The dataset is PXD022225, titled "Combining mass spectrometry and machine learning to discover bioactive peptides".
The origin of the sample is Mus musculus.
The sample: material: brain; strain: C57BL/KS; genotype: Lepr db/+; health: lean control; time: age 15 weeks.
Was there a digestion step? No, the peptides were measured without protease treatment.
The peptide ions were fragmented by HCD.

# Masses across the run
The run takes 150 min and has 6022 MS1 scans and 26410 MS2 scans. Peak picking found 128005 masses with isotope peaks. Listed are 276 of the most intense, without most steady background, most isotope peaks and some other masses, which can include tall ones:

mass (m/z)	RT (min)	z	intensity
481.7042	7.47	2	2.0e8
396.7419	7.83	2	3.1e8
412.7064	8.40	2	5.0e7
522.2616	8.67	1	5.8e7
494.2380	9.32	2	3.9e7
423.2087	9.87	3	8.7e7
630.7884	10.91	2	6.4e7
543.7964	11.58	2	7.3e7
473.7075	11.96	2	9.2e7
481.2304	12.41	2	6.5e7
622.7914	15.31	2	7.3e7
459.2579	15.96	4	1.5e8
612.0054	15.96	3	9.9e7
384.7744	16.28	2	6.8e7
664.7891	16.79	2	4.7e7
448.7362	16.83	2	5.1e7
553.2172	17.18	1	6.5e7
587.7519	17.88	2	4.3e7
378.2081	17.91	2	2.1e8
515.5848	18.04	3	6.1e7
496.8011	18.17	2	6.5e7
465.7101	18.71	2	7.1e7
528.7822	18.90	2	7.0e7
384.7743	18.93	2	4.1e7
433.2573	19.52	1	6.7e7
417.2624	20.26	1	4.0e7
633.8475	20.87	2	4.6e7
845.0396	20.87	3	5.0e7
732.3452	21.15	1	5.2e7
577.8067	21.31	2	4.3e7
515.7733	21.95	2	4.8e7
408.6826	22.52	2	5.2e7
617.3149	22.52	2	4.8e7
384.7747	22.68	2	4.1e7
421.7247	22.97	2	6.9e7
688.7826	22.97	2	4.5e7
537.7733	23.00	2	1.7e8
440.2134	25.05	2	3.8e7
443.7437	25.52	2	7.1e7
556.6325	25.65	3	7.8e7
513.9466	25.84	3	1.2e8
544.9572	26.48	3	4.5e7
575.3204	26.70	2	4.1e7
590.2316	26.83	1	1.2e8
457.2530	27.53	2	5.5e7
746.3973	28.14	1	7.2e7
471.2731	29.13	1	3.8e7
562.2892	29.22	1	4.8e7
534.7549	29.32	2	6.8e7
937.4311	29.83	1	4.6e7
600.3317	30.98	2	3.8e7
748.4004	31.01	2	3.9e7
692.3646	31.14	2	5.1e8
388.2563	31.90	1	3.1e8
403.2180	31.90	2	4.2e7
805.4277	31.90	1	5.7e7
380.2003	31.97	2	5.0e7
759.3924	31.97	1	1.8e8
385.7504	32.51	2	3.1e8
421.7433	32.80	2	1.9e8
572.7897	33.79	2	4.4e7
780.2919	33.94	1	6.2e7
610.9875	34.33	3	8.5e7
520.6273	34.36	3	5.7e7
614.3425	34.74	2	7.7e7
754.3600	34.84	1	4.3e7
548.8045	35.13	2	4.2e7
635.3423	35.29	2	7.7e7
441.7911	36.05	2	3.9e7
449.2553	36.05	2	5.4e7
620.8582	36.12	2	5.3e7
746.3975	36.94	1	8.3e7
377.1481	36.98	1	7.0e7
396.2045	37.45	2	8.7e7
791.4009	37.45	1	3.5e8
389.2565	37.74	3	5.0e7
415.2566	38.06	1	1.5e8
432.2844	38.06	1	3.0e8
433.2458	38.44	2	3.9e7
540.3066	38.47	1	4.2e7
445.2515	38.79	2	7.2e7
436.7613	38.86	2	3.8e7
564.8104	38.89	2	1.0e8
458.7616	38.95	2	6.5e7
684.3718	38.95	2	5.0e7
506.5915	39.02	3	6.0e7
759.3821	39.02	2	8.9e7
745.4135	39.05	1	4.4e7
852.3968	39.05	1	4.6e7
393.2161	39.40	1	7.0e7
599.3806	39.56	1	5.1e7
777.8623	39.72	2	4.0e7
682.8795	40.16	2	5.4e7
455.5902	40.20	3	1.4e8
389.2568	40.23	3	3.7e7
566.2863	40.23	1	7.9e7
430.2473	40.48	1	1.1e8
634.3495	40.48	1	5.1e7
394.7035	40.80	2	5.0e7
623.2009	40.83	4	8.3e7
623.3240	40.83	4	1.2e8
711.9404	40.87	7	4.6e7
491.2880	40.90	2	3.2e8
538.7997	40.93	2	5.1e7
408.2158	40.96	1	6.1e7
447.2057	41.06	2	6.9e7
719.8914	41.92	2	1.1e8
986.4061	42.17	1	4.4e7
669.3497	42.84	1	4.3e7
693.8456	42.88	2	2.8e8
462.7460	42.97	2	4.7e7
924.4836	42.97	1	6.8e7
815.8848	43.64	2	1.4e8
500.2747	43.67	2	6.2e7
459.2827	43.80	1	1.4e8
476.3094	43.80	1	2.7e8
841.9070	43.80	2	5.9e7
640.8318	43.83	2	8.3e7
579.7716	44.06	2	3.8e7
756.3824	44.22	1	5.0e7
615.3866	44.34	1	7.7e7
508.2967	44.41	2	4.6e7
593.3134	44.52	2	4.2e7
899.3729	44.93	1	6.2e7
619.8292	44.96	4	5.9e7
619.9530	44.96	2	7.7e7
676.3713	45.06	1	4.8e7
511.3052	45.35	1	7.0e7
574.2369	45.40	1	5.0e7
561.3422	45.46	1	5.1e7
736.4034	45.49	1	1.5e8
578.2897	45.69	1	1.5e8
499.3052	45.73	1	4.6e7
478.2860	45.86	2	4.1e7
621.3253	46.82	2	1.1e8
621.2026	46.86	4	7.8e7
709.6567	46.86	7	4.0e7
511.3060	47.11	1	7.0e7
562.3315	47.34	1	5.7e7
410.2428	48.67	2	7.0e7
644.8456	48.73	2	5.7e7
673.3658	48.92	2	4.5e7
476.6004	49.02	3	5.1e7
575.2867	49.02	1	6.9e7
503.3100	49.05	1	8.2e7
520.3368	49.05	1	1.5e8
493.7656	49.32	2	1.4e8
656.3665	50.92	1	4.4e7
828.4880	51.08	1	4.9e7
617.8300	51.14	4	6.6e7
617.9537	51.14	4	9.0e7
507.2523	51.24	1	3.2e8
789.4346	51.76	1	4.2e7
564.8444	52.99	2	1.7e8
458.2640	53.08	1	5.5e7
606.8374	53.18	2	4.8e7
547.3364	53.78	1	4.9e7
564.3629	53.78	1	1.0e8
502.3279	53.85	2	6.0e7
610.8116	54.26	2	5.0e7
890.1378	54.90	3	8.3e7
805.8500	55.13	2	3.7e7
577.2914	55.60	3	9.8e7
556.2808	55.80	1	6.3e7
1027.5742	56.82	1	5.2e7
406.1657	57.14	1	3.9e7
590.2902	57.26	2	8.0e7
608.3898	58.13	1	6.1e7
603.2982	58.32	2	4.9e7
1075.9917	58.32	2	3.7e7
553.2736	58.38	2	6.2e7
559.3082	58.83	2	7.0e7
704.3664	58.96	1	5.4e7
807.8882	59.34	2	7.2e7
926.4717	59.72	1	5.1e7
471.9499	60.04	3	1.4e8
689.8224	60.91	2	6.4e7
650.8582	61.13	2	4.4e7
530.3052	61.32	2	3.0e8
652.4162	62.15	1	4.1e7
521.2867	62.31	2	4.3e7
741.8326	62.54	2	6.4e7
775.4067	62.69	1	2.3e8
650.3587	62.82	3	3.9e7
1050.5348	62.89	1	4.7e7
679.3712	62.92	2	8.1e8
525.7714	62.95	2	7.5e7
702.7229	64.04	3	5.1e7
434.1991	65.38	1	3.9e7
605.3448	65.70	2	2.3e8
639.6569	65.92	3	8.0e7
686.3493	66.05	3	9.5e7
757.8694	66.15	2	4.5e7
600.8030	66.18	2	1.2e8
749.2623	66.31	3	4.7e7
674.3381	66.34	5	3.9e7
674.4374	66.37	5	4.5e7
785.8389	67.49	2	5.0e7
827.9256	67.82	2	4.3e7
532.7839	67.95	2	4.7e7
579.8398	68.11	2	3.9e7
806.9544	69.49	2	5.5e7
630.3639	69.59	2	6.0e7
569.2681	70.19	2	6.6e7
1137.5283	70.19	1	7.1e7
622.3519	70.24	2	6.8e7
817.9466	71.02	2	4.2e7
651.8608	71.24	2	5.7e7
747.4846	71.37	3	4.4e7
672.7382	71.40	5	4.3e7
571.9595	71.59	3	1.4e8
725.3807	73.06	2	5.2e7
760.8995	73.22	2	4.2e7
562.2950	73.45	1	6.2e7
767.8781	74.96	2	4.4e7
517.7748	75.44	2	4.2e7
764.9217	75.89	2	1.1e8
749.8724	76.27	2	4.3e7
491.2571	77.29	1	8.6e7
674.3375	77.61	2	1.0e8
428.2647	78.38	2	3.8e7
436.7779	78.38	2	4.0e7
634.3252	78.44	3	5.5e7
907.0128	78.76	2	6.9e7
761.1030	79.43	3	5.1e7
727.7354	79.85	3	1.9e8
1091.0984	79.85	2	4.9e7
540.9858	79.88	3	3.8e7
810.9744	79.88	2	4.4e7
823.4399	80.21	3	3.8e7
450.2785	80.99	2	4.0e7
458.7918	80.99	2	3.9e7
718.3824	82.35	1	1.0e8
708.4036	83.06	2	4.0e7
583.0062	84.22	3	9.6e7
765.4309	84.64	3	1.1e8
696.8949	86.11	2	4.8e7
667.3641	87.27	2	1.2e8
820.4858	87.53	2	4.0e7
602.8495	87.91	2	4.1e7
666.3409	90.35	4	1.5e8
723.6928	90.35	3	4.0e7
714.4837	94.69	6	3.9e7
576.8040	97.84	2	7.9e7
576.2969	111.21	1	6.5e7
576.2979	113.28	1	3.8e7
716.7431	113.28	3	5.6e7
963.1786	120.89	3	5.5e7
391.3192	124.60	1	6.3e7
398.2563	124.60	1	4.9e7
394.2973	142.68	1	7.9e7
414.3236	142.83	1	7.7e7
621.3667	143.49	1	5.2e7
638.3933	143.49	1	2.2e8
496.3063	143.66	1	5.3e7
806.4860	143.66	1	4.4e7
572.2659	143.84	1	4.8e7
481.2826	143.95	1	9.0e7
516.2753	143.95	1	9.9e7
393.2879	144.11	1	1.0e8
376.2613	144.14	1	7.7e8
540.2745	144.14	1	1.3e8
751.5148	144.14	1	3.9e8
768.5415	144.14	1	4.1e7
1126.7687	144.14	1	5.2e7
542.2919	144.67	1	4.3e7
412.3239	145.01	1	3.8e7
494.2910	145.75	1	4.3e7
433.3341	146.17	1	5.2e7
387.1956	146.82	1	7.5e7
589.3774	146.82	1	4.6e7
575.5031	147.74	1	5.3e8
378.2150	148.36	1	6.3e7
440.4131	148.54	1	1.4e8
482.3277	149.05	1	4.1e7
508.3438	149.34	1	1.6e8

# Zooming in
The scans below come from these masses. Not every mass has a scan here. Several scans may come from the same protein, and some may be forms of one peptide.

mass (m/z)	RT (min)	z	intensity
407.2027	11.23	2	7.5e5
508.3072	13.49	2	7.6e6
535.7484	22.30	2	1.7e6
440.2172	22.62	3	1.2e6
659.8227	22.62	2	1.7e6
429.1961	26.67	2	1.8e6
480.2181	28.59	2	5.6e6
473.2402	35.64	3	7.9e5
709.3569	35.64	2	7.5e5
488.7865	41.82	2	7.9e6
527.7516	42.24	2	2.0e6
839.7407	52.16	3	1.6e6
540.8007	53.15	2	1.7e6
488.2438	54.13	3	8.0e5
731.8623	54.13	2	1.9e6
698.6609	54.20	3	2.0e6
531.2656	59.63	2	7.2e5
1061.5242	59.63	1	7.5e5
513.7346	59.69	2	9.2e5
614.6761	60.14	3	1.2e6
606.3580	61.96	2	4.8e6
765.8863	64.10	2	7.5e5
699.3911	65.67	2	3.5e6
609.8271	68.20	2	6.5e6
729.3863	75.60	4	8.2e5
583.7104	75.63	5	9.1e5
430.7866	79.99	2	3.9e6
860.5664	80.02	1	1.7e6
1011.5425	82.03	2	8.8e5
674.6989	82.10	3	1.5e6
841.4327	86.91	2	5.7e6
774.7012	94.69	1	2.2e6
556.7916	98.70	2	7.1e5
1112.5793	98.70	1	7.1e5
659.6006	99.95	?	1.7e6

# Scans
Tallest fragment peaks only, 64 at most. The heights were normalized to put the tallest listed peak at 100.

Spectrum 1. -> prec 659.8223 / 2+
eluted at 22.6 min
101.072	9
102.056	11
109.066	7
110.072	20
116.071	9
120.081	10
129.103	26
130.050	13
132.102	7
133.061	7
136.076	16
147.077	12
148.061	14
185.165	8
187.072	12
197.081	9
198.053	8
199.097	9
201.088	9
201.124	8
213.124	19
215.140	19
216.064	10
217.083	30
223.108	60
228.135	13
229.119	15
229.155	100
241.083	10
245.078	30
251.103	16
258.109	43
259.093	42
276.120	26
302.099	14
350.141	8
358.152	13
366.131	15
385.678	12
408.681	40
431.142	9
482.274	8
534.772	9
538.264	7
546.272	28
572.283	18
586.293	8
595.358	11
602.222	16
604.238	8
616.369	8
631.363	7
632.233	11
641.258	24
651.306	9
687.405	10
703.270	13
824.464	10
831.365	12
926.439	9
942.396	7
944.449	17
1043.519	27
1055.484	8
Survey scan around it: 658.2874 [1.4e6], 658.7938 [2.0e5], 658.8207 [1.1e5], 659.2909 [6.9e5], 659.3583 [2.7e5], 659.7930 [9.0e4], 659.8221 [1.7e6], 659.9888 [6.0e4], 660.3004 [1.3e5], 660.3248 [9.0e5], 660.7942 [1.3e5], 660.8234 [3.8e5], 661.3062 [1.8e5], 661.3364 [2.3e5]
Proposed sequence: SYDEHAKLVQE, probability 99%
From: Albumin (Alb, P07724)
Ions assigned: immonium Q = 101.072; immonium E = 102.056; immonium H = 110.072; y1-H2O = 130.050; immonium Y = 136.076; y1 = 148.061; a2 = 223.108; b2 = 251.103; y2-H2O = 258.109; y2-NH3 = 259.093; y2 = 276.120; b3 = 366.131; y9++ = 534.772; b10++ = 586.293; a5 = 604.238; y5 = 616.369; b5 = 632.233; precursor-NH3++ = 651.306; y6 = 687.405; b6 = 703.270; y7 = 824.464; b7 = 831.365; b8-H2O = 926.439; b8 = 944.449; b9 = 1043.519

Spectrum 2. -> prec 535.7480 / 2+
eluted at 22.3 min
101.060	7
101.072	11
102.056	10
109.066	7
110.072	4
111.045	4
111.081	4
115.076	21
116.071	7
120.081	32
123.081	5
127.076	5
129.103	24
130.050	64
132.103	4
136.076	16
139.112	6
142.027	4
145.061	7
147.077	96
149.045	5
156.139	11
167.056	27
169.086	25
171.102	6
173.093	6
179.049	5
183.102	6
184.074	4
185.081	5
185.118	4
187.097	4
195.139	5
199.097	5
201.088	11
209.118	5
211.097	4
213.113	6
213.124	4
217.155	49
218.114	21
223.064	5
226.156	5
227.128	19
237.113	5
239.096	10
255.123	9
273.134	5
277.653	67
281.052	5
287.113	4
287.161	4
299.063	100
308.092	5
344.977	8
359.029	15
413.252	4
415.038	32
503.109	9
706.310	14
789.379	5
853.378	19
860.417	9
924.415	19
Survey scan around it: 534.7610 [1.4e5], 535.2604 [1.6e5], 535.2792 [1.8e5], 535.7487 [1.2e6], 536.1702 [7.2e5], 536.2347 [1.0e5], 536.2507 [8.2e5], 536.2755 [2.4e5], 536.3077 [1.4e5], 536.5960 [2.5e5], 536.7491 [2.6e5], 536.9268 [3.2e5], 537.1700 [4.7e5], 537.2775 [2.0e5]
Proposed sequence: KTVM[Oxidation]DDFAQ, probability 90%
From: Albumin (Alb, P07724)
Ions assigned: immonium Q = 101.072; immonium F = 120.081; y1-NH3 = 130.050; y1 = 147.077; y2-NH3 = 201.088; b2-NH3 = 213.124; y2 = 218.114; b6 = 706.310; b7-CH4SO = 789.379; b7 = 853.378; b8-CH4SO = 860.417; b8 = 924.415

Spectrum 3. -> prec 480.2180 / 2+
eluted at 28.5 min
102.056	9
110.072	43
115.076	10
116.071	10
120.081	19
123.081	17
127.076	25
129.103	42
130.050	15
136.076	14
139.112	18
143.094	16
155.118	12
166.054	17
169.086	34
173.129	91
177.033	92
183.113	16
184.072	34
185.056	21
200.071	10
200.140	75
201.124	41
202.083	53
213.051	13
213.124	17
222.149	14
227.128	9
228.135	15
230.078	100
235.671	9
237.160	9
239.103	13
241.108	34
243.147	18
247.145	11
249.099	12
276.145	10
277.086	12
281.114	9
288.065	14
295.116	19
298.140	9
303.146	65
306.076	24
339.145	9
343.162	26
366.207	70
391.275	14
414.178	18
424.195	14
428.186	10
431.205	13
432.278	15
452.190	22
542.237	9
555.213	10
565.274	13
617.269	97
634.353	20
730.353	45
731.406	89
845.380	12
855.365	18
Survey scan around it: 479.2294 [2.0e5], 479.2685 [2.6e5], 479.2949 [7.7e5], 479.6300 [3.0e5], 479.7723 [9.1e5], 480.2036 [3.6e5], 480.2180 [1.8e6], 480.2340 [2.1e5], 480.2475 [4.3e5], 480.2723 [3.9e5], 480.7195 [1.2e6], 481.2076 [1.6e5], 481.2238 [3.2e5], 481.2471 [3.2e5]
Proposed sequence: NDLGEQHF, probability 99%
From: Albumin (Alb, P07724)
Ions assigned: immonium E = 102.056; immonium H = 110.072; immonium F = 120.081; a2 = 202.083; b2-NH3 = 213.051; b2 = 230.078; y2 = 303.146; b3 = 343.162; y3-NH3 = 414.178; y3 = 431.205; internal GEQH = 452.190; y4-H2O = 542.237; y5 = 617.269; y6 = 730.353; y7 = 845.380

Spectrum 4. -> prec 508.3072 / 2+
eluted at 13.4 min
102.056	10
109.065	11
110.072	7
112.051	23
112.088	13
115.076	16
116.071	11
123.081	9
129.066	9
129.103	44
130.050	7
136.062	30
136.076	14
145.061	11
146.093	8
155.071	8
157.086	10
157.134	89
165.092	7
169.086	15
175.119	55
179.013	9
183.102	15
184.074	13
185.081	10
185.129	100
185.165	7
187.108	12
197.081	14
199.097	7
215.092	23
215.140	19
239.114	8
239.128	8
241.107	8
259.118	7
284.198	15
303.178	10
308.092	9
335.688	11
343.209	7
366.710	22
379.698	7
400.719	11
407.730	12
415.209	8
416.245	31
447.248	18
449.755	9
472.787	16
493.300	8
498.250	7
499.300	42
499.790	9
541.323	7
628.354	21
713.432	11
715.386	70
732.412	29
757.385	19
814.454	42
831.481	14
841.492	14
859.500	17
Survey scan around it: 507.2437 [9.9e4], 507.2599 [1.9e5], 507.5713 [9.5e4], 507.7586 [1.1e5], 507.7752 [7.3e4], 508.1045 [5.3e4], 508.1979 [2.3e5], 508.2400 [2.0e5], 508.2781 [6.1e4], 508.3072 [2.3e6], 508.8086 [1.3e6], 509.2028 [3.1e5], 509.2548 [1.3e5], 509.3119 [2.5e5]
Proposed sequence: ALVSSVRQR, probability 99%
From: Albumin (Alb, P07724)
Ions assigned: immonium R-NH3 = 112.088; a2 = 157.134; y1 = 175.119; b2 = 185.129; internal VS = 187.108; b3 = 284.198; y2 = 303.178; internal SVR = 343.209; y6++ = 366.710; y7-NH3++ = 407.730; y7++ = 416.245; y8++ = 472.787; precursor-H2O++ = 499.300; precursor-NH3++ = 499.790; y4-NH3 = 541.323; y5-NH3 = 628.354; b7 = 713.432; y6-NH3 = 715.386; y6 = 732.412; y7-NH3 = 814.454; y7 = 831.481; b8 = 841.492

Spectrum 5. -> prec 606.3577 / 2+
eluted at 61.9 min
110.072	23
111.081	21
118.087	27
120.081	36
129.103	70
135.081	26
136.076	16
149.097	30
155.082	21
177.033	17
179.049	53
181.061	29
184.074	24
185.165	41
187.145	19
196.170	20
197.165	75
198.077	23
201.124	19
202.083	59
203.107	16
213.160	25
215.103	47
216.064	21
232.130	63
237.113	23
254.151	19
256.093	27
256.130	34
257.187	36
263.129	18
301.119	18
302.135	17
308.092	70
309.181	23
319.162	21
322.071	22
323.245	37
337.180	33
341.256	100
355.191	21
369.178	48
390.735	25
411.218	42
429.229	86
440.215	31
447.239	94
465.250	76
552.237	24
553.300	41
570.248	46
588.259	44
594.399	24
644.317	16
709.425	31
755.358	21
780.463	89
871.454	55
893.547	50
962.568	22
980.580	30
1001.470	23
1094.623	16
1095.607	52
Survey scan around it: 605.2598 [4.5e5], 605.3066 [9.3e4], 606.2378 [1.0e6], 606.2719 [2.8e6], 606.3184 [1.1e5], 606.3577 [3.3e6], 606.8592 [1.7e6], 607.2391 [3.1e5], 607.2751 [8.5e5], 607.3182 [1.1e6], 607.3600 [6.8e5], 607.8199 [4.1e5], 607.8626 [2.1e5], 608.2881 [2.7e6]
Proposed sequence: KVLPGVDALSNV, probability 99%
From: Phosphoglycerate kinase 1 (Pgk1, P09411)
Ions assigned: y1 = 118.087; y2-NH3 = 215.103; y2 = 232.130; internal PGV = 254.151; y3-NH3 = 302.135; y3 = 319.162; b3-H2O = 323.245; b3 = 341.256; internal PGVD = 369.178; b8++ = 390.735; internal PGVDA = 440.215; internal PGVDAL = 553.300; b6 = 594.399; b7 = 709.425; b8 = 780.463; y9 = 871.454; b9 = 893.547; b10-H2O = 962.568; b10 = 980.580; b11 = 1094.623

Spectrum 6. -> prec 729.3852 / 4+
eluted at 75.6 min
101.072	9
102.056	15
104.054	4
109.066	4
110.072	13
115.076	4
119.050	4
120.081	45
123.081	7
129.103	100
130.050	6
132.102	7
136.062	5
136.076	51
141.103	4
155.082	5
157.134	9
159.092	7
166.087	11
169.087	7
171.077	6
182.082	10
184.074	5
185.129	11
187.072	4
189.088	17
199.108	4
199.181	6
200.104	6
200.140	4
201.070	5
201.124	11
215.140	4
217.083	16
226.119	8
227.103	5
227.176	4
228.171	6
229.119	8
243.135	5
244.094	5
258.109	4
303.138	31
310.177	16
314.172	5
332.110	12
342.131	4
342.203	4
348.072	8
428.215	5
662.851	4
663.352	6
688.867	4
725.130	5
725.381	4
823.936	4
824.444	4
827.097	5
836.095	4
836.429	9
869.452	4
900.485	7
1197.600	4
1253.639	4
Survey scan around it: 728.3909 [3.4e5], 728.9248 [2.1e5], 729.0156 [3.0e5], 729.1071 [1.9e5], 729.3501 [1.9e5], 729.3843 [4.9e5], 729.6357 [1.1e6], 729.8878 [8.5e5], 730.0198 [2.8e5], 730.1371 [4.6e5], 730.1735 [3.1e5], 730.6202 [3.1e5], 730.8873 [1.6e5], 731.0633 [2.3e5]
Proposed sequence: SEDLLKEHYTDLKDRPFFTGLVKY, probability 90%
From: Nucleoside diphosphate kinase (Nme1nme2, E9PZF0)
Ions assigned: immonium E = 102.056; immonium H = 110.072; immonium F = 120.081; immonium Y = 136.076; y1 = 182.082; a2 = 189.088; b2 = 217.083; y2 = 310.177; b3 = 332.110; internal DLL = 342.203; y11-NH3++ = 663.352; precursor-NH3++++ = 725.130; precursor-NH3++++ 13C = 725.381; b21+++ = 836.095; b21+++ 13C = 836.429; y15++ = 900.485; b21++ = 1253.639

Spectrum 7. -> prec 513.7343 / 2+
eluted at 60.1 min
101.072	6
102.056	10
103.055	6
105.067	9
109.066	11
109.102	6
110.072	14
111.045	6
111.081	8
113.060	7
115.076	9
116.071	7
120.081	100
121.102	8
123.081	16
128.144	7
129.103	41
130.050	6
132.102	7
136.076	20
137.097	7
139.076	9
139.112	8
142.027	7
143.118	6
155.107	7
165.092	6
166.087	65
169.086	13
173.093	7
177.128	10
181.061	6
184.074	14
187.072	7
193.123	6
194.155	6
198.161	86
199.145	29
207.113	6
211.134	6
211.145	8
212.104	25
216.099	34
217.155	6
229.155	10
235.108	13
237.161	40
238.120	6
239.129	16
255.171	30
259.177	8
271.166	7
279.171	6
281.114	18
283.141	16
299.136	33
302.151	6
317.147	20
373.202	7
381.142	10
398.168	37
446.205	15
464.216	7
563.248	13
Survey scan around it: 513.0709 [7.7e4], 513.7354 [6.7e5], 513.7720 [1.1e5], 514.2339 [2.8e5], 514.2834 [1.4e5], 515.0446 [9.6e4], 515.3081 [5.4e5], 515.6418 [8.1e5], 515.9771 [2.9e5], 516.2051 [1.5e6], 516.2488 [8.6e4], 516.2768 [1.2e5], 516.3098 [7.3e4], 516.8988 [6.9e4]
Proposed sequence: SQTFPNADF, probability 90%
From: Albumin (Alb, P07724)
Ions assigned: immonium Q = 101.072; immonium F = 120.081; y1 = 166.087; b2 = 216.099; y2 = 281.114; internal PNA = 283.141; b3-H2O = 299.136; b3 = 317.147; internal PNAD = 398.168; b4-H2O = 446.205; b4 = 464.216; y5 = 563.248

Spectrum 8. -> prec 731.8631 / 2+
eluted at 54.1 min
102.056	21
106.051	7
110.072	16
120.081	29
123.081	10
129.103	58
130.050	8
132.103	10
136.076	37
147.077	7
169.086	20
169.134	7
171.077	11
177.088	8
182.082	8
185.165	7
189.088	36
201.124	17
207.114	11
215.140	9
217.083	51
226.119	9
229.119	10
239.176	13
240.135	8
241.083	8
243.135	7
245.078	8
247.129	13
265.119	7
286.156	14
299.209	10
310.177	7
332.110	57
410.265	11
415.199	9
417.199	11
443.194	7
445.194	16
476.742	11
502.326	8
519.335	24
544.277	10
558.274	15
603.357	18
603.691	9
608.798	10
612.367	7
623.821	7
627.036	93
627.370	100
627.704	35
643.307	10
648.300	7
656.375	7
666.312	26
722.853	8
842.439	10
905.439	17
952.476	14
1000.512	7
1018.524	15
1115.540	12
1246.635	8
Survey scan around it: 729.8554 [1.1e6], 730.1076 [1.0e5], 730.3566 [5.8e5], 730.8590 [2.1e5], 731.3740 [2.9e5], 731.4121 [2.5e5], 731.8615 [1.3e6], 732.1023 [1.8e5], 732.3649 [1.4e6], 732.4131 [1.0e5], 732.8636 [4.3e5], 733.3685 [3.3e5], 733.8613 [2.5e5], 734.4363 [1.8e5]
Proposed sequence: SEDLLKEHYTDL, probability 99%
From: Nucleoside diphosphate kinase (Nme1nme2, E9PZF0)
Ions assigned: immonium E = 102.056; immonium H = 110.072; y1 = 132.103; immonium Y = 136.076; a2 = 189.088; b2 = 217.083; y2-H2O = 229.119; y2 = 247.129; b3 = 332.110; a4 = 417.199; b4 = 445.194; b8++ = 476.742; b5 = 558.274; b10++ = 608.798; y10++ = 623.821; y5 = 648.300; b11++ = 666.312; precursor-H2O++ = 722.853; y7 = 905.439; b8 = 952.476; y8-H2O = 1000.512; y8 = 1018.524; b9 = 1115.540; y10 = 1246.635

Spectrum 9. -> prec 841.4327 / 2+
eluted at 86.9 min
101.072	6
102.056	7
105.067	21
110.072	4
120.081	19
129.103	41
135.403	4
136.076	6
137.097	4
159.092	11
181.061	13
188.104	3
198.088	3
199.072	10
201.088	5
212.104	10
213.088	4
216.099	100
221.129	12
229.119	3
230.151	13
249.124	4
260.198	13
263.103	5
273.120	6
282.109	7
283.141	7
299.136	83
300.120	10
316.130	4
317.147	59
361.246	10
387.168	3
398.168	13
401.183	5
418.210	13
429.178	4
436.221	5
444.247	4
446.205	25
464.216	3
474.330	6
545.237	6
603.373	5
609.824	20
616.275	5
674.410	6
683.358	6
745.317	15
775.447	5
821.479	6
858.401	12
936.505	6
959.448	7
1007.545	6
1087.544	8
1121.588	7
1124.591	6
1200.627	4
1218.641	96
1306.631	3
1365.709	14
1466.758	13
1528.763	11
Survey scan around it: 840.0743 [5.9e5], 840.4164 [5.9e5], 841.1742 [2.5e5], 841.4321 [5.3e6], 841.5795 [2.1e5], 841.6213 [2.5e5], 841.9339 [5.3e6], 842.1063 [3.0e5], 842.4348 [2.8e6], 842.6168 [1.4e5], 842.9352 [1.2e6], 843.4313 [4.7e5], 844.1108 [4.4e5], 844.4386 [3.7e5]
Compared with scan 7, this peptide measures about 655.40 Da heavier. The peaks in common include scan 7's b2, b3 and b4. Moved by the same mass: that scan's y1 to 821.479 (y7 here), y2 to 936.505 (y8 here), y5 to 1218.641 (y11 here).
Proposed sequence: SQTFPNADFAEITKL, probability 99%
From: Albumin (Alb, P07724)
Ions assigned: immonium Q = 101.072; immonium E = 102.056; immonium F = 120.081; a2 = 188.104; b2-H2O = 198.088; b2-NH3 = 199.072; internal AE = 201.088; internal PN = 212.104; b2 = 216.099; internal TF-CO = 221.129; internal TK = 230.151; internal TF = 249.124; y2 = 260.198; internal DF = 263.103; internal PNA = 283.141; b3-H2O = 299.136; b3-NH3 = 300.120; b3 = 317.147; y3 = 361.246; internal PNAD = 398.168; a4 = 436.221; b4-H2O = 446.205; b4 = 464.216; y4 = 474.330; internal PNADF = 545.237; y5 = 603.373; y11++ = 609.824; internal PNADFA = 616.275; y6 = 674.410; y12++ = 683.358; y7 = 821.479; y8 = 936.505; y9 = 1007.545; y10 = 1121.588; y11-H2O = 1200.627; y11 = 1218.641; y12 = 1365.709; y13 = 1466.758

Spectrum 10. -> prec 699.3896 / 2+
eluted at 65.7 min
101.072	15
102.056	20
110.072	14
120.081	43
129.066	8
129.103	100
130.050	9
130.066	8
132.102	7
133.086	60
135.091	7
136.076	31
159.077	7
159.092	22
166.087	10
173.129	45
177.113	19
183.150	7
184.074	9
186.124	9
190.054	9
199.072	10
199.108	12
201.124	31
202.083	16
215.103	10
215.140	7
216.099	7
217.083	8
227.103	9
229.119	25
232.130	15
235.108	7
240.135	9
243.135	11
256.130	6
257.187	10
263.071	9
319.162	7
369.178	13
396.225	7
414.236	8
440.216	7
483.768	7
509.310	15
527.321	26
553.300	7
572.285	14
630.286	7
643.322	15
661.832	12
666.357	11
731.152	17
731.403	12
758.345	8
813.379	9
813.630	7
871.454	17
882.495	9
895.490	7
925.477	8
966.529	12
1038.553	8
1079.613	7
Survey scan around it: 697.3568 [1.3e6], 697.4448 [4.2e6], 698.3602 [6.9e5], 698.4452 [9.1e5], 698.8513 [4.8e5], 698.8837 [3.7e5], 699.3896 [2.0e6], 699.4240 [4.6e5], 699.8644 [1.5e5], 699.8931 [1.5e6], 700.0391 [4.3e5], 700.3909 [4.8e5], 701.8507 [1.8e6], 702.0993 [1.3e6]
Compared with scan 5, the neutral mass is about 186.06 Da heavier. Shared peaks include scan 5's y2, y3 and y9. Moved by the same mass, divided by the ion's charge: scan 5's b3 to 527.321 (b5 here), b7 to 895.490 (b9 here), b8 to 966.529 (b10 here), b8++ to 483.768 (b10++ here), b9 to 1079.613 (b11 here).
Proposed sequence: EGKVLPGVDALSNV, probability 90%
From: Phosphoglycerate kinase 1 (Pgk1, P09411)
Ions assigned: a1 = 102.056; a2 = 159.077; y2-NH3 = 215.103; y2 = 232.130; y3 = 319.162; b4-H2O = 396.225; b4 = 414.236; b10++ = 483.768; b5-H2O = 509.310; b5 = 527.321; y9 = 871.454; b9 = 895.490; b10 = 966.529; b11 = 1079.613

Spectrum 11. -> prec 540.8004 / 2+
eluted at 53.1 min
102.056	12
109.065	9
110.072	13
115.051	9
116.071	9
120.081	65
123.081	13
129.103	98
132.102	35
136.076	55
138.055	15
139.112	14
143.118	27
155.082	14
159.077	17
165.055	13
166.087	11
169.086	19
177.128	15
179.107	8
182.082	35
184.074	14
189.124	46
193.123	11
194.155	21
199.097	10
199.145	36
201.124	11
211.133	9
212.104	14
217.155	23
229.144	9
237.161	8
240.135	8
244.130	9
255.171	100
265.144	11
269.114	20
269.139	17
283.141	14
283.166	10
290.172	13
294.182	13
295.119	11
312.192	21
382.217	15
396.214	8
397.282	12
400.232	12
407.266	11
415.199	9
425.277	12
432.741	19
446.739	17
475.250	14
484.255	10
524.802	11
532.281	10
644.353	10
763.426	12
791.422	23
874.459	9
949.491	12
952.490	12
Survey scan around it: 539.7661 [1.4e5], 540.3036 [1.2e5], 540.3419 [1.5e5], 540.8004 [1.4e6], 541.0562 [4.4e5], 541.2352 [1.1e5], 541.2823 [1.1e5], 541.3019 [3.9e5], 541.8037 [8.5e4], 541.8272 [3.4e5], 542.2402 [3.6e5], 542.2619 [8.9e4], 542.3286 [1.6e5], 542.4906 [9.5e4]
Proposed sequence: KDRPFFTGL, probability 99%
From: Nucleoside diphosphate kinase (Nme1nme2, E9PZF0)
Ions assigned: immonium F = 120.081; y1 = 132.102; y2 = 189.124; b2 = 244.130; y3 = 290.172; b3-H2O = 382.217; b6++ = 396.214; b3 = 400.232; b7++ = 446.739; b8++ = 475.250; precursor-NH3++ = 532.281; b5 = 644.353; a6 = 763.426; b6 = 791.422; b7-H2O = 874.459; b8 = 949.491; y8 = 952.490

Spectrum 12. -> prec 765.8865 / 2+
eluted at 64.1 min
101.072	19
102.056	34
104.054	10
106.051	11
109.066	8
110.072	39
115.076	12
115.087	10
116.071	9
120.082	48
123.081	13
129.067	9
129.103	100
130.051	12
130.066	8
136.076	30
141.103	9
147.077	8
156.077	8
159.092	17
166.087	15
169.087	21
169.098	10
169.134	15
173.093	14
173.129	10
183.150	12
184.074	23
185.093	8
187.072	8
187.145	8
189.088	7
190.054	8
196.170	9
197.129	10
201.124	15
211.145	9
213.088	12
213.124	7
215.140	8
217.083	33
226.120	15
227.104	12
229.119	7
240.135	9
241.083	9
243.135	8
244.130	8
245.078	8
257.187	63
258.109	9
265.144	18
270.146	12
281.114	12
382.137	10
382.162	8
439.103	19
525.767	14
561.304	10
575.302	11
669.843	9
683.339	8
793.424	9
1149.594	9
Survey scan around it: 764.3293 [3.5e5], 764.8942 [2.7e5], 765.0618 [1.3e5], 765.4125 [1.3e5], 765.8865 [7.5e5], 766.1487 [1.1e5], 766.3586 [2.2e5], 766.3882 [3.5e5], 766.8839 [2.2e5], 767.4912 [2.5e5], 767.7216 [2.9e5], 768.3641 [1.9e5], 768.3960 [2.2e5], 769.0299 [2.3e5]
Proposed sequence: DEHAKLVQEVTDF, probability 90%
From: Albumin (Alb, P07724)
Ions assigned: immonium Q = 101.072; immonium E = 102.056; immonium H = 110.072; immonium F = 120.082; y1 = 166.087; a2 = 217.083; b2 = 245.078; y2 = 281.114; b3 = 382.137; y3 = 382.162; b9++ = 525.767; b10++ = 575.302; b12++ = 683.339; b7 = 793.424; b10 = 1149.594

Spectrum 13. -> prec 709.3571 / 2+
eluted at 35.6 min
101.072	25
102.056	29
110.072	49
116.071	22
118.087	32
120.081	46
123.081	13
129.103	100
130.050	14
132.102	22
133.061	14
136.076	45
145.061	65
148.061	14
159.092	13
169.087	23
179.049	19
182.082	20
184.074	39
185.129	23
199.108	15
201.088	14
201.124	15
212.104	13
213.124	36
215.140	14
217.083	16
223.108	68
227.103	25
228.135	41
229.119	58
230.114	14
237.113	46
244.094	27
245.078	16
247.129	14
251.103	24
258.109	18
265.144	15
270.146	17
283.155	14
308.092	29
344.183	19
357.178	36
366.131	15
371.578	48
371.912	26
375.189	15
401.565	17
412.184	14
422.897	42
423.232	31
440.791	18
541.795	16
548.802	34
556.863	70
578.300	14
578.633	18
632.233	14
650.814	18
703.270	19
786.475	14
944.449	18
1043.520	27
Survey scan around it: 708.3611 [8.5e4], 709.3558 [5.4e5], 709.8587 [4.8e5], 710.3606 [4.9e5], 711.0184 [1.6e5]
Relative to scan 1, the neutral mass is about 99.07 Da heavier. Shared peaks include scan 1's b2, b3, b5, b6, b8 and b9. Moved by the same mass: that scan's y1 to 247.129 (y2 here), y2 to 375.189 (y3 here), y6 to 786.475 (y7 here).
Proposed sequence: SYDEHAKLVQEV, probability 99%
From: Albumin (Alb, P07724)
Ions assigned: immonium Q = 101.072; immonium E = 102.056; immonium H = 110.072; y1 = 118.087; immonium Y = 136.076; a2 = 223.108; y2-H2O = 229.119; y2 = 247.129; b2 = 251.103; y3-H2O = 357.178; b3 = 366.131; y3 = 375.189; b5 = 632.233; b11++ = 650.814; b6 = 703.270; y7 = 786.475; b8 = 944.449; b9 = 1043.520

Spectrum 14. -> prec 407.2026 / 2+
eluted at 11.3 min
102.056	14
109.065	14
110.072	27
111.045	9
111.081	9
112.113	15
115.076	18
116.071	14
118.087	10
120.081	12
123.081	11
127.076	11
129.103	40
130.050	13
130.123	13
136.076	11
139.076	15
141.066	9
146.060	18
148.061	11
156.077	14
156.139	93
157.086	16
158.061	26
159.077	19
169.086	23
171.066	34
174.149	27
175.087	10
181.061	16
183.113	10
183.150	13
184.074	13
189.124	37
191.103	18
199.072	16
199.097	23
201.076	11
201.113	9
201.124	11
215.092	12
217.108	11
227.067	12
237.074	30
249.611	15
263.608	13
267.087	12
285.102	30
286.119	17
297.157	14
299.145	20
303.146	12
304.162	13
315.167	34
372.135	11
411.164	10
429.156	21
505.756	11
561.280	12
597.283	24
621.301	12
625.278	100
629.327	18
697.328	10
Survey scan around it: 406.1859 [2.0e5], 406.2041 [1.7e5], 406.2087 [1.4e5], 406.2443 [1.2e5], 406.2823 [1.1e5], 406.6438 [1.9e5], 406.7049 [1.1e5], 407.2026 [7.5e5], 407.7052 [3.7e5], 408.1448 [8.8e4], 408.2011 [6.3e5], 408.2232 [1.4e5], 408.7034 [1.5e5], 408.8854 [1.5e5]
Proposed sequence: M[Oxidation]HSGPVVA, probability 99%
From: Nucleoside diphosphate kinase (Nme1nme2, E9PZF0)
Ions assigned: immonium H = 110.072; y2 = 189.124; b5++ = 263.608; b2 = 285.102; b3 = 372.135; b4 = 429.156; b6-CH4SO = 561.280; a6 = 597.283; b6 = 625.278

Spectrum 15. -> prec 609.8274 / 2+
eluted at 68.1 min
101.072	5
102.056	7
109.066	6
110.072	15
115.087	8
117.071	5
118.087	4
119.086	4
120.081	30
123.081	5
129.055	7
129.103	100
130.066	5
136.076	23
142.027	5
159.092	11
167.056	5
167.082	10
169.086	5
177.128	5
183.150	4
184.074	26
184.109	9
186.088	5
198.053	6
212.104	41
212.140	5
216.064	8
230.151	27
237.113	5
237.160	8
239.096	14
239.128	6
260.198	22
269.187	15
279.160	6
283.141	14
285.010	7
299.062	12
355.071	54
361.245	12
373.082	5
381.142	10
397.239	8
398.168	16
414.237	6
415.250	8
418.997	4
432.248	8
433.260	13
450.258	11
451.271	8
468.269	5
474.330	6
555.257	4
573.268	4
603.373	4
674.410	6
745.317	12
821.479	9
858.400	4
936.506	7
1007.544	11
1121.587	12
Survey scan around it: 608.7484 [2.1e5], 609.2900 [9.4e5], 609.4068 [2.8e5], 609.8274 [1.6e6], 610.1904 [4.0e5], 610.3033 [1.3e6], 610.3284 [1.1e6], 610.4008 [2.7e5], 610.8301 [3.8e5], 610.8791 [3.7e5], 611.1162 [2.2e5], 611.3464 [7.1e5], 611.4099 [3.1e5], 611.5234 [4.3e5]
Against scan 9, the neutral mass is about 463.21 Da lighter. Shared peaks include scan 9's y3, y4, y5, y6, y7, y8, y9 and y10.
Proposed sequence: PNADFAEITKL, probability 99%
From: Albumin (Alb, P07724)
Ions assigned: immonium E = 102.056; immonium F = 120.081; a2 = 184.109; b2 = 212.104; y2 = 260.198; b3 = 283.141; y3 = 361.245; b4-NH3 = 381.142; b4 = 398.168; y4 = 474.330; y5 = 603.373; y6 = 674.410; b7 = 745.317; y7 = 821.479; b8 = 858.400; y8 = 936.506; y9 = 1007.544; y10 = 1121.587

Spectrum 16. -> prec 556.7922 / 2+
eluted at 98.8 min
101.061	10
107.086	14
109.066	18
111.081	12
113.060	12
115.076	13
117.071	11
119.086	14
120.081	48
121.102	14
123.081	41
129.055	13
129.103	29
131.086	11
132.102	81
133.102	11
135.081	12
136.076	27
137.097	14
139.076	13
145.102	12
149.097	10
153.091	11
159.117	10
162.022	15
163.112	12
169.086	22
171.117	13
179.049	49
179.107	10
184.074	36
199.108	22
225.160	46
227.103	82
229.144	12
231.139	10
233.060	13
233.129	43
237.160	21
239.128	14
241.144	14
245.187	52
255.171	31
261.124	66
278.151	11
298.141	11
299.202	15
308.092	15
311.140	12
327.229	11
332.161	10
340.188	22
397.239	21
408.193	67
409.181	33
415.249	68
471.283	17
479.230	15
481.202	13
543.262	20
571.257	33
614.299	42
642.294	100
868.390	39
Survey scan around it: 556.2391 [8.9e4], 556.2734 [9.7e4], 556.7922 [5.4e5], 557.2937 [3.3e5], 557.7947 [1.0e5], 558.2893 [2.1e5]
Proposed sequence: PYFYAPELL, probability 99%
From: Albumin (Alb, P07724)
Ions assigned: immonium F = 120.081; y1 = 132.102; immonium Y = 136.076; a2 = 233.129; y2 = 245.187; b2 = 261.124; internal APE = 298.141; internal YAP = 332.161; internal PEL = 340.188; b3 = 408.193; y4 = 471.283; internal FYAP = 479.230; a4 = 543.262; b4 = 571.257; a5 = 614.299; b5 = 642.294; b7 = 868.390

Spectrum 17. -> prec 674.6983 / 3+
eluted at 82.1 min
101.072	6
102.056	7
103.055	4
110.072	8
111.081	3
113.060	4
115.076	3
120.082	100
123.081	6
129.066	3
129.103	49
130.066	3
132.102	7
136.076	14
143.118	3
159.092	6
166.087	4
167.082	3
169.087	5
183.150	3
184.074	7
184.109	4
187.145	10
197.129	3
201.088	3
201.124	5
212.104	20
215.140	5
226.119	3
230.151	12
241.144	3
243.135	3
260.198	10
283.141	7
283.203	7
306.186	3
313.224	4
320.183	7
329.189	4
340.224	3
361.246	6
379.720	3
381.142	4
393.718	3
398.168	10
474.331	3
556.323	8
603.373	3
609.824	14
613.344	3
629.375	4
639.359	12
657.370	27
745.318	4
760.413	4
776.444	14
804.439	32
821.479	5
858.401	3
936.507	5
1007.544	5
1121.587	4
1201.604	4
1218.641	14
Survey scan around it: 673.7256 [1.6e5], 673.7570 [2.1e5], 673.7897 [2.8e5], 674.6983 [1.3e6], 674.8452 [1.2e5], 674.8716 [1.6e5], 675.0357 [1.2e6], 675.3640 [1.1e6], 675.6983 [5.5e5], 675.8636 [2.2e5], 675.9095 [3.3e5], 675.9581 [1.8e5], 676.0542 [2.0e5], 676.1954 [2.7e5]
Against scan 9, this peptide measures about 340.22 Da heavier. Shared peaks include that scan's y4, y5, y7, y8, y9, y10, y11 and y11++. Moved by the same mass: that scan's b2 to 556.323 (b5 here), b3 to 657.370 (b6 here), b4 to 804.439 (b7 here).
Proposed sequence: ARLSQTFPNADFAEITKL, probability 99%
From: Albumin (Alb, P07724)
Ions assigned: immonium Q = 101.072; immonium E = 102.056; immonium F = 120.082; y1 = 132.102; internal PN-CO = 184.109; internal IT-CO = 187.145; internal IT-H2O = 197.129; internal AE = 201.088; internal LS = 201.124; internal PN = 212.104; internal IT = 215.140; internal TK = 230.151; internal EI = 243.135; y2 = 260.198; internal PNA = 283.141; b6-H2O++ = 320.183; b6++ = 329.189; y3 = 361.246; b7-H2O++ = 393.718; internal PNAD = 398.168; y4 = 474.331; b5 = 556.323; y5 = 603.373; y11++ = 609.824; a6 = 629.375; b6-H2O = 639.359; b6 = 657.370; a7 = 776.444; b7 = 804.439; y7 = 821.479; y8 = 936.507; y9 = 1007.544; y10 = 1121.587; b11 = 1201.604; y11 = 1218.641

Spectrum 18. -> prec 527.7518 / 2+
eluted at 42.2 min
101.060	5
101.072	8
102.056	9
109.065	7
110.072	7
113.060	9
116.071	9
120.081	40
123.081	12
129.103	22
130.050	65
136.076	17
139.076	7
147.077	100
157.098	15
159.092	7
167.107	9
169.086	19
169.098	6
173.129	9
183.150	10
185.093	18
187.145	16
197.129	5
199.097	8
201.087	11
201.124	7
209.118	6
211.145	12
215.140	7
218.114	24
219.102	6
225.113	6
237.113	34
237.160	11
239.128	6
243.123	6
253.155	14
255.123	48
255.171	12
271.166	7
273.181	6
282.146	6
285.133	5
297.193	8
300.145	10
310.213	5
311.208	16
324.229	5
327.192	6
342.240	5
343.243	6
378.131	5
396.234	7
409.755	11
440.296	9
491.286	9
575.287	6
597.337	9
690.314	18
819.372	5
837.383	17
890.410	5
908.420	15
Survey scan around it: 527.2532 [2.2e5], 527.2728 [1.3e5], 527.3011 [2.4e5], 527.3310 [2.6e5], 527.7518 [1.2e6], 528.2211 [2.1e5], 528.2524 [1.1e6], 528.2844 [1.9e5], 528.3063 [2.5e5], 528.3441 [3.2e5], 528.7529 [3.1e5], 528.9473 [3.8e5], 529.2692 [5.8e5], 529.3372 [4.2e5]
Against scan 2, this peptide measures about 15.99 Da lighter. Recurring here: scan 2's y1 and y2. Shifted by that mass: scan 2's b6 to 690.314, b7 to 837.383, b8 to 908.420.
Proposed sequence: KTVMDDFAQ, probability 99%
From: Albumin (Alb, P07724)
Ions assigned: immonium Q = 101.072; immonium F = 120.081; y1-NH3 = 130.050; y1 = 147.077; y2-NH3 = 201.087; y2 = 218.114; b3-H2O = 311.208; internal DDF = 378.131; b5 = 575.287; b6 = 690.314; b7-H2O = 819.372; b7 = 837.383; b8-H2O = 890.410; b8 = 908.420

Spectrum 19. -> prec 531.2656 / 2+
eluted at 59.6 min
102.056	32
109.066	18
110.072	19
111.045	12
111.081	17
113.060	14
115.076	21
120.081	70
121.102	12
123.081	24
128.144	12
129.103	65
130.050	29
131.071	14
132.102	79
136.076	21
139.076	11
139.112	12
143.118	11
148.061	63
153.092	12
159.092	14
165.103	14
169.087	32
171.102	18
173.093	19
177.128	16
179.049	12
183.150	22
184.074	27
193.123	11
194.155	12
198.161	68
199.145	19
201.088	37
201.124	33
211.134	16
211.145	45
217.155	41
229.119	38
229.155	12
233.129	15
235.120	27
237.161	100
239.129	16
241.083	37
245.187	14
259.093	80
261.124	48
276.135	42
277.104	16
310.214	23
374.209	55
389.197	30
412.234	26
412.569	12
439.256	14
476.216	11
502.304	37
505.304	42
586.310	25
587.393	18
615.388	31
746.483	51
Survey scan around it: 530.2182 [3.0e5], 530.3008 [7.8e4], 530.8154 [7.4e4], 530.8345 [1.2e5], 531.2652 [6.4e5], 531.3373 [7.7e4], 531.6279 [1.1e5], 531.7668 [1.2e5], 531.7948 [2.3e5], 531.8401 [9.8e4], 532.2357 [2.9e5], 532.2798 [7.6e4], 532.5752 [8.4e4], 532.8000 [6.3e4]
Proposed sequence: AEFQPLVEE, probability 98%
From: Albumin (Alb, P07724)
Ions assigned: immonium E = 102.056; immonium F = 120.081; y1-H2O = 130.050; y1 = 148.061; a2 = 173.093; b2 = 201.088; y2-H2O = 259.093; y2 = 277.104; b4 = 476.216; y5 = 586.310

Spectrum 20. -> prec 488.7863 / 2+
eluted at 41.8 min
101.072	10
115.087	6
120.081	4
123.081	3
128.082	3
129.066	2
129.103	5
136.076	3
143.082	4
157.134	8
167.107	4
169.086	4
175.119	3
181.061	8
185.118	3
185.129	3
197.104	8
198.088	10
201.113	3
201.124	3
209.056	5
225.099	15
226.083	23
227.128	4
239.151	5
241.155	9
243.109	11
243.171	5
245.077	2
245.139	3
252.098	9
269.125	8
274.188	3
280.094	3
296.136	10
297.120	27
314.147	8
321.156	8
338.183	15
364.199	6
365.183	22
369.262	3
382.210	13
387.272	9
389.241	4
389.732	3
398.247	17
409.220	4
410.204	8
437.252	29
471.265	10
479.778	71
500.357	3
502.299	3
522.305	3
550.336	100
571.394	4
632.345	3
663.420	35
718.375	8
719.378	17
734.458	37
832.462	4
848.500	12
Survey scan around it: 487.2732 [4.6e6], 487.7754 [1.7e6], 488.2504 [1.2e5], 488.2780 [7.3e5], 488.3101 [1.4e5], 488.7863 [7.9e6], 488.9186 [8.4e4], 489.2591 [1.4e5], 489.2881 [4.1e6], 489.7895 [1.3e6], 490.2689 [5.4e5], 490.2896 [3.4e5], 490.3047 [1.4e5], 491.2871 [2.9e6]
Proposed sequence: QNAILVRY, probability 90%; or QNALIVRY, probability 5%
I/L variants: identical fragment masses.
From: Albumin (Alb, P07724)
Ions assigned (first sequence): a1 = 101.072; immonium Y = 136.076; internal AI-CO = 157.134; internal AI = 185.129; b2-H2O = 225.099; b2-NH3 = 226.083; b2 = 243.109; b3-H2O = 296.136; b3-NH3 = 297.120; b3 = 314.147; y2-NH3 = 321.156; y2 = 338.183; internal LVR = 369.262; b7-H2O++ = 389.241; b7-NH3++ = 389.732; b7++ = 398.247; b4-H2O = 409.220; b4-NH3 = 410.204; y3 = 437.252; precursor-H2O++ = 479.778; b5-H2O = 522.305; y4 = 550.336; y5 = 663.420; y6 = 734.458; y7 = 848.500

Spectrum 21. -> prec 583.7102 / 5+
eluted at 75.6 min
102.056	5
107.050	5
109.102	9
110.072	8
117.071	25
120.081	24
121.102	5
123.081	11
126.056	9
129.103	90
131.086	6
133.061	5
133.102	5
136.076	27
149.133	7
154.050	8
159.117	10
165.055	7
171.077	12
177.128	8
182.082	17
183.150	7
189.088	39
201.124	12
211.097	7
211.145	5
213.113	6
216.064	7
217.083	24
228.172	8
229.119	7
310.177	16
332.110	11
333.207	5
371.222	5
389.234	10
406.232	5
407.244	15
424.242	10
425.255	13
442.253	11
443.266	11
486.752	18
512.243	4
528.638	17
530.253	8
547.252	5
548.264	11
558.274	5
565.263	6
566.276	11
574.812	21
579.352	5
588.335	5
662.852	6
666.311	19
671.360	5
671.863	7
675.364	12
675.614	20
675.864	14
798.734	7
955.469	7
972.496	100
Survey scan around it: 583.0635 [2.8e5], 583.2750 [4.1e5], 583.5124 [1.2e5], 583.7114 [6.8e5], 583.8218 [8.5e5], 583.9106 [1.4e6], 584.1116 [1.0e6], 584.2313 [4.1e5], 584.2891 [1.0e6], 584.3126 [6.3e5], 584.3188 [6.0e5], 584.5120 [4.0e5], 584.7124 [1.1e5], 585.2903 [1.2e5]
Same neutral mass as scan 6, at another charge and at about the same time. Recurring here: that scan's b2, b3, y1 and y2.
Proposed sequence: SEDLLKEHYTDLKDRPFFTGLVKY, probability 90%
From: Nucleoside diphosphate kinase (Nme1nme2, E9PZF0)
Ions assigned: immonium E = 102.056; immonium H = 110.072; immonium F = 120.081; immonium Y = 136.076; y1 = 182.082; a2 = 189.088; b2 = 217.083; y2 = 310.177; b3 = 332.110; y13+++ = 528.638; b5 = 558.274; y5 = 579.352; y11-H2O++ = 662.852; b11++ = 666.311; y11++ = 671.863

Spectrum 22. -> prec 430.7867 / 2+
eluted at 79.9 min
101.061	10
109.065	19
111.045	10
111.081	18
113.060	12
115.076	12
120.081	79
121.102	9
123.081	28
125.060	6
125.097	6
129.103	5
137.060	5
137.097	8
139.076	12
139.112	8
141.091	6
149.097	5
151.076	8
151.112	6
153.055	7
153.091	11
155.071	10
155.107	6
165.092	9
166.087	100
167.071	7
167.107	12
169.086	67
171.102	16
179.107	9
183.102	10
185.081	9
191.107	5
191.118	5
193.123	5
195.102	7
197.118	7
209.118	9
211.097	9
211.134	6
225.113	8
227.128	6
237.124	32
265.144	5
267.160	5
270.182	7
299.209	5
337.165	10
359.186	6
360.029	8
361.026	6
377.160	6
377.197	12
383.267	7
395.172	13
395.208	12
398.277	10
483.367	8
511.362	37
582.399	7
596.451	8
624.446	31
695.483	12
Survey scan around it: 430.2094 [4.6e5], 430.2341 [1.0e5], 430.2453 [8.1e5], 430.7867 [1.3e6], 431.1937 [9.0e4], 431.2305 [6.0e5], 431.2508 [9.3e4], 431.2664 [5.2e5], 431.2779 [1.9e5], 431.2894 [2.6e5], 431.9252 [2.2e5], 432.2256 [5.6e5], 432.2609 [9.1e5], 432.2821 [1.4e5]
Proposed sequence: KGLVLIAF, probability 98%
From: Albumin (Alb, P07724)
Ions assigned: immonium F = 120.081; y1 = 166.087; y2 = 237.124; internal GLV = 270.182; b3 = 299.209; internal GLVL = 383.267; b4 = 398.277; a5 = 483.367; b5 = 511.362; a6 = 596.451; b6 = 624.446; b7 = 695.483

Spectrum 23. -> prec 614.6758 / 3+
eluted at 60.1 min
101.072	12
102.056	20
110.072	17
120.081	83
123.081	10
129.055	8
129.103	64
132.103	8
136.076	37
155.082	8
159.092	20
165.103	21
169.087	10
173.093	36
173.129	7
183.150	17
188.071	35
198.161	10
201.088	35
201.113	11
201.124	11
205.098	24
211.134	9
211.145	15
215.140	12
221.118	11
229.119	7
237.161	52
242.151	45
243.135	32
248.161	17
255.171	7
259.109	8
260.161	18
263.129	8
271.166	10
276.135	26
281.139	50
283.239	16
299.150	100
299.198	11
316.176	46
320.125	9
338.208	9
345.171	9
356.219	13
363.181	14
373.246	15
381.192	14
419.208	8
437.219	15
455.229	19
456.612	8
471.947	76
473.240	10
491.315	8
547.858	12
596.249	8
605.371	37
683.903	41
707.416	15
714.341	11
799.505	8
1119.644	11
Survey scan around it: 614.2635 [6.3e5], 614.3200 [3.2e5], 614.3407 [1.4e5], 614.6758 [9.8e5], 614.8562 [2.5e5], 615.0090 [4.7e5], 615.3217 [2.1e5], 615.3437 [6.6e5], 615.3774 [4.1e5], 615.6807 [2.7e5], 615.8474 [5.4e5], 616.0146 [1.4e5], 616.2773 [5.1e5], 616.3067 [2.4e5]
Proposed sequence: AEFQPLVEEPKNLVKT, probability 90%
From: Albumin (Alb, P07724)
Ions assigned: immonium Q = 101.072; y1-H2O = 102.056; immonium F = 120.081; a2 = 173.093; b2 = 201.088; y2 = 248.161; y12++ = 683.903; y7 = 799.505

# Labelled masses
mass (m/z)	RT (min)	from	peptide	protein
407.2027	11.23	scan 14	M[Oxidation]HSGPVVA	Nme1nme2
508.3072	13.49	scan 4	ALVSSVRQR	Alb
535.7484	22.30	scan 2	KTVM[Oxidation]DDFAQ	Alb
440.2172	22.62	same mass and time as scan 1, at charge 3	SYDEHAKLVQE	Alb
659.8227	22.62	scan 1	SYDEHAKLVQE	Alb
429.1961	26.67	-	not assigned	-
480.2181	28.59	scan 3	NDLGEQHF	Alb
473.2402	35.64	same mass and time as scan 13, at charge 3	SYDEHAKLVQEV	Alb
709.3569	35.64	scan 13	SYDEHAKLVQEV	Alb
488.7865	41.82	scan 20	QNAILVRY	Alb
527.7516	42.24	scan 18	KTVMDDFAQ	Alb
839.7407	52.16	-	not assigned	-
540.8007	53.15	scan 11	KDRPFFTGL	Nme1nme2
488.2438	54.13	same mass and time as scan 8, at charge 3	SEDLLKEHYTDL	Nme1nme2
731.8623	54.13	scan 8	SEDLLKEHYTDL	Nme1nme2
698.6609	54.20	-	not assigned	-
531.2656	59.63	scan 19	AEFQPLVEE	Alb
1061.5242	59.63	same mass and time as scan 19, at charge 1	AEFQPLVEE	Alb
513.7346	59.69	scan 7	SQTFPNADF	Alb
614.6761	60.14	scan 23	AEFQPLVEEPKNLVKT	Alb
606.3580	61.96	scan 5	KVLPGVDALSNV	Pgk1
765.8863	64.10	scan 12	DEHAKLVQEVTDF	Alb
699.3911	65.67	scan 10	EGKVLPGVDALSNV	Pgk1
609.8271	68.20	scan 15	PNADFAEITKL	Alb
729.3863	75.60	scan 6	SEDLLKEHYTDLKDRPFFTGLVKY	Nme1nme2
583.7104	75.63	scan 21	SEDLLKEHYTDLKDRPFFTGLVKY	Nme1nme2
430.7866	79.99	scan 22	KGLVLIAF	Alb
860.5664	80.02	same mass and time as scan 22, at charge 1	KGLVLIAF	Alb
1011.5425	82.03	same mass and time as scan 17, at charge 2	ARLSQTFPNADFAEITKL	Alb
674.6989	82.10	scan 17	ARLSQTFPNADFAEITKL	Alb
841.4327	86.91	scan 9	SQTFPNADFAEITKL	Alb
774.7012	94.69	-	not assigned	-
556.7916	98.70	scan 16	PYFYAPELL	Alb
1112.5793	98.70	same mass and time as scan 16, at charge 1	PYFYAPELL	Alb
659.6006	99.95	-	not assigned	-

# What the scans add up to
- Scans 1, 2, 3, 4, 7, 9, 12, 13, 15, 16, 17, 18, 19, 20, 22 and 23: 15 peptides of Albumin (Alb, P07724). These scans cover residues 36-51, 59-73, 171-179, 213-221, 241-258, 399-414, 428-435 and 569-577 of its 608 residues.
- Scans 5 and 10: 2 peptides of Phosphoglycerate kinase 1 (Pgk1, P09411). These scans cover residues 404-417 of its 417 residues.
- Scans 6, 8, 11, 14 and 21: 4 peptides of Nucleoside diphosphate kinase (Nme1nme2, E9PZF0). These scans cover residues 44-75 of its 267 residues.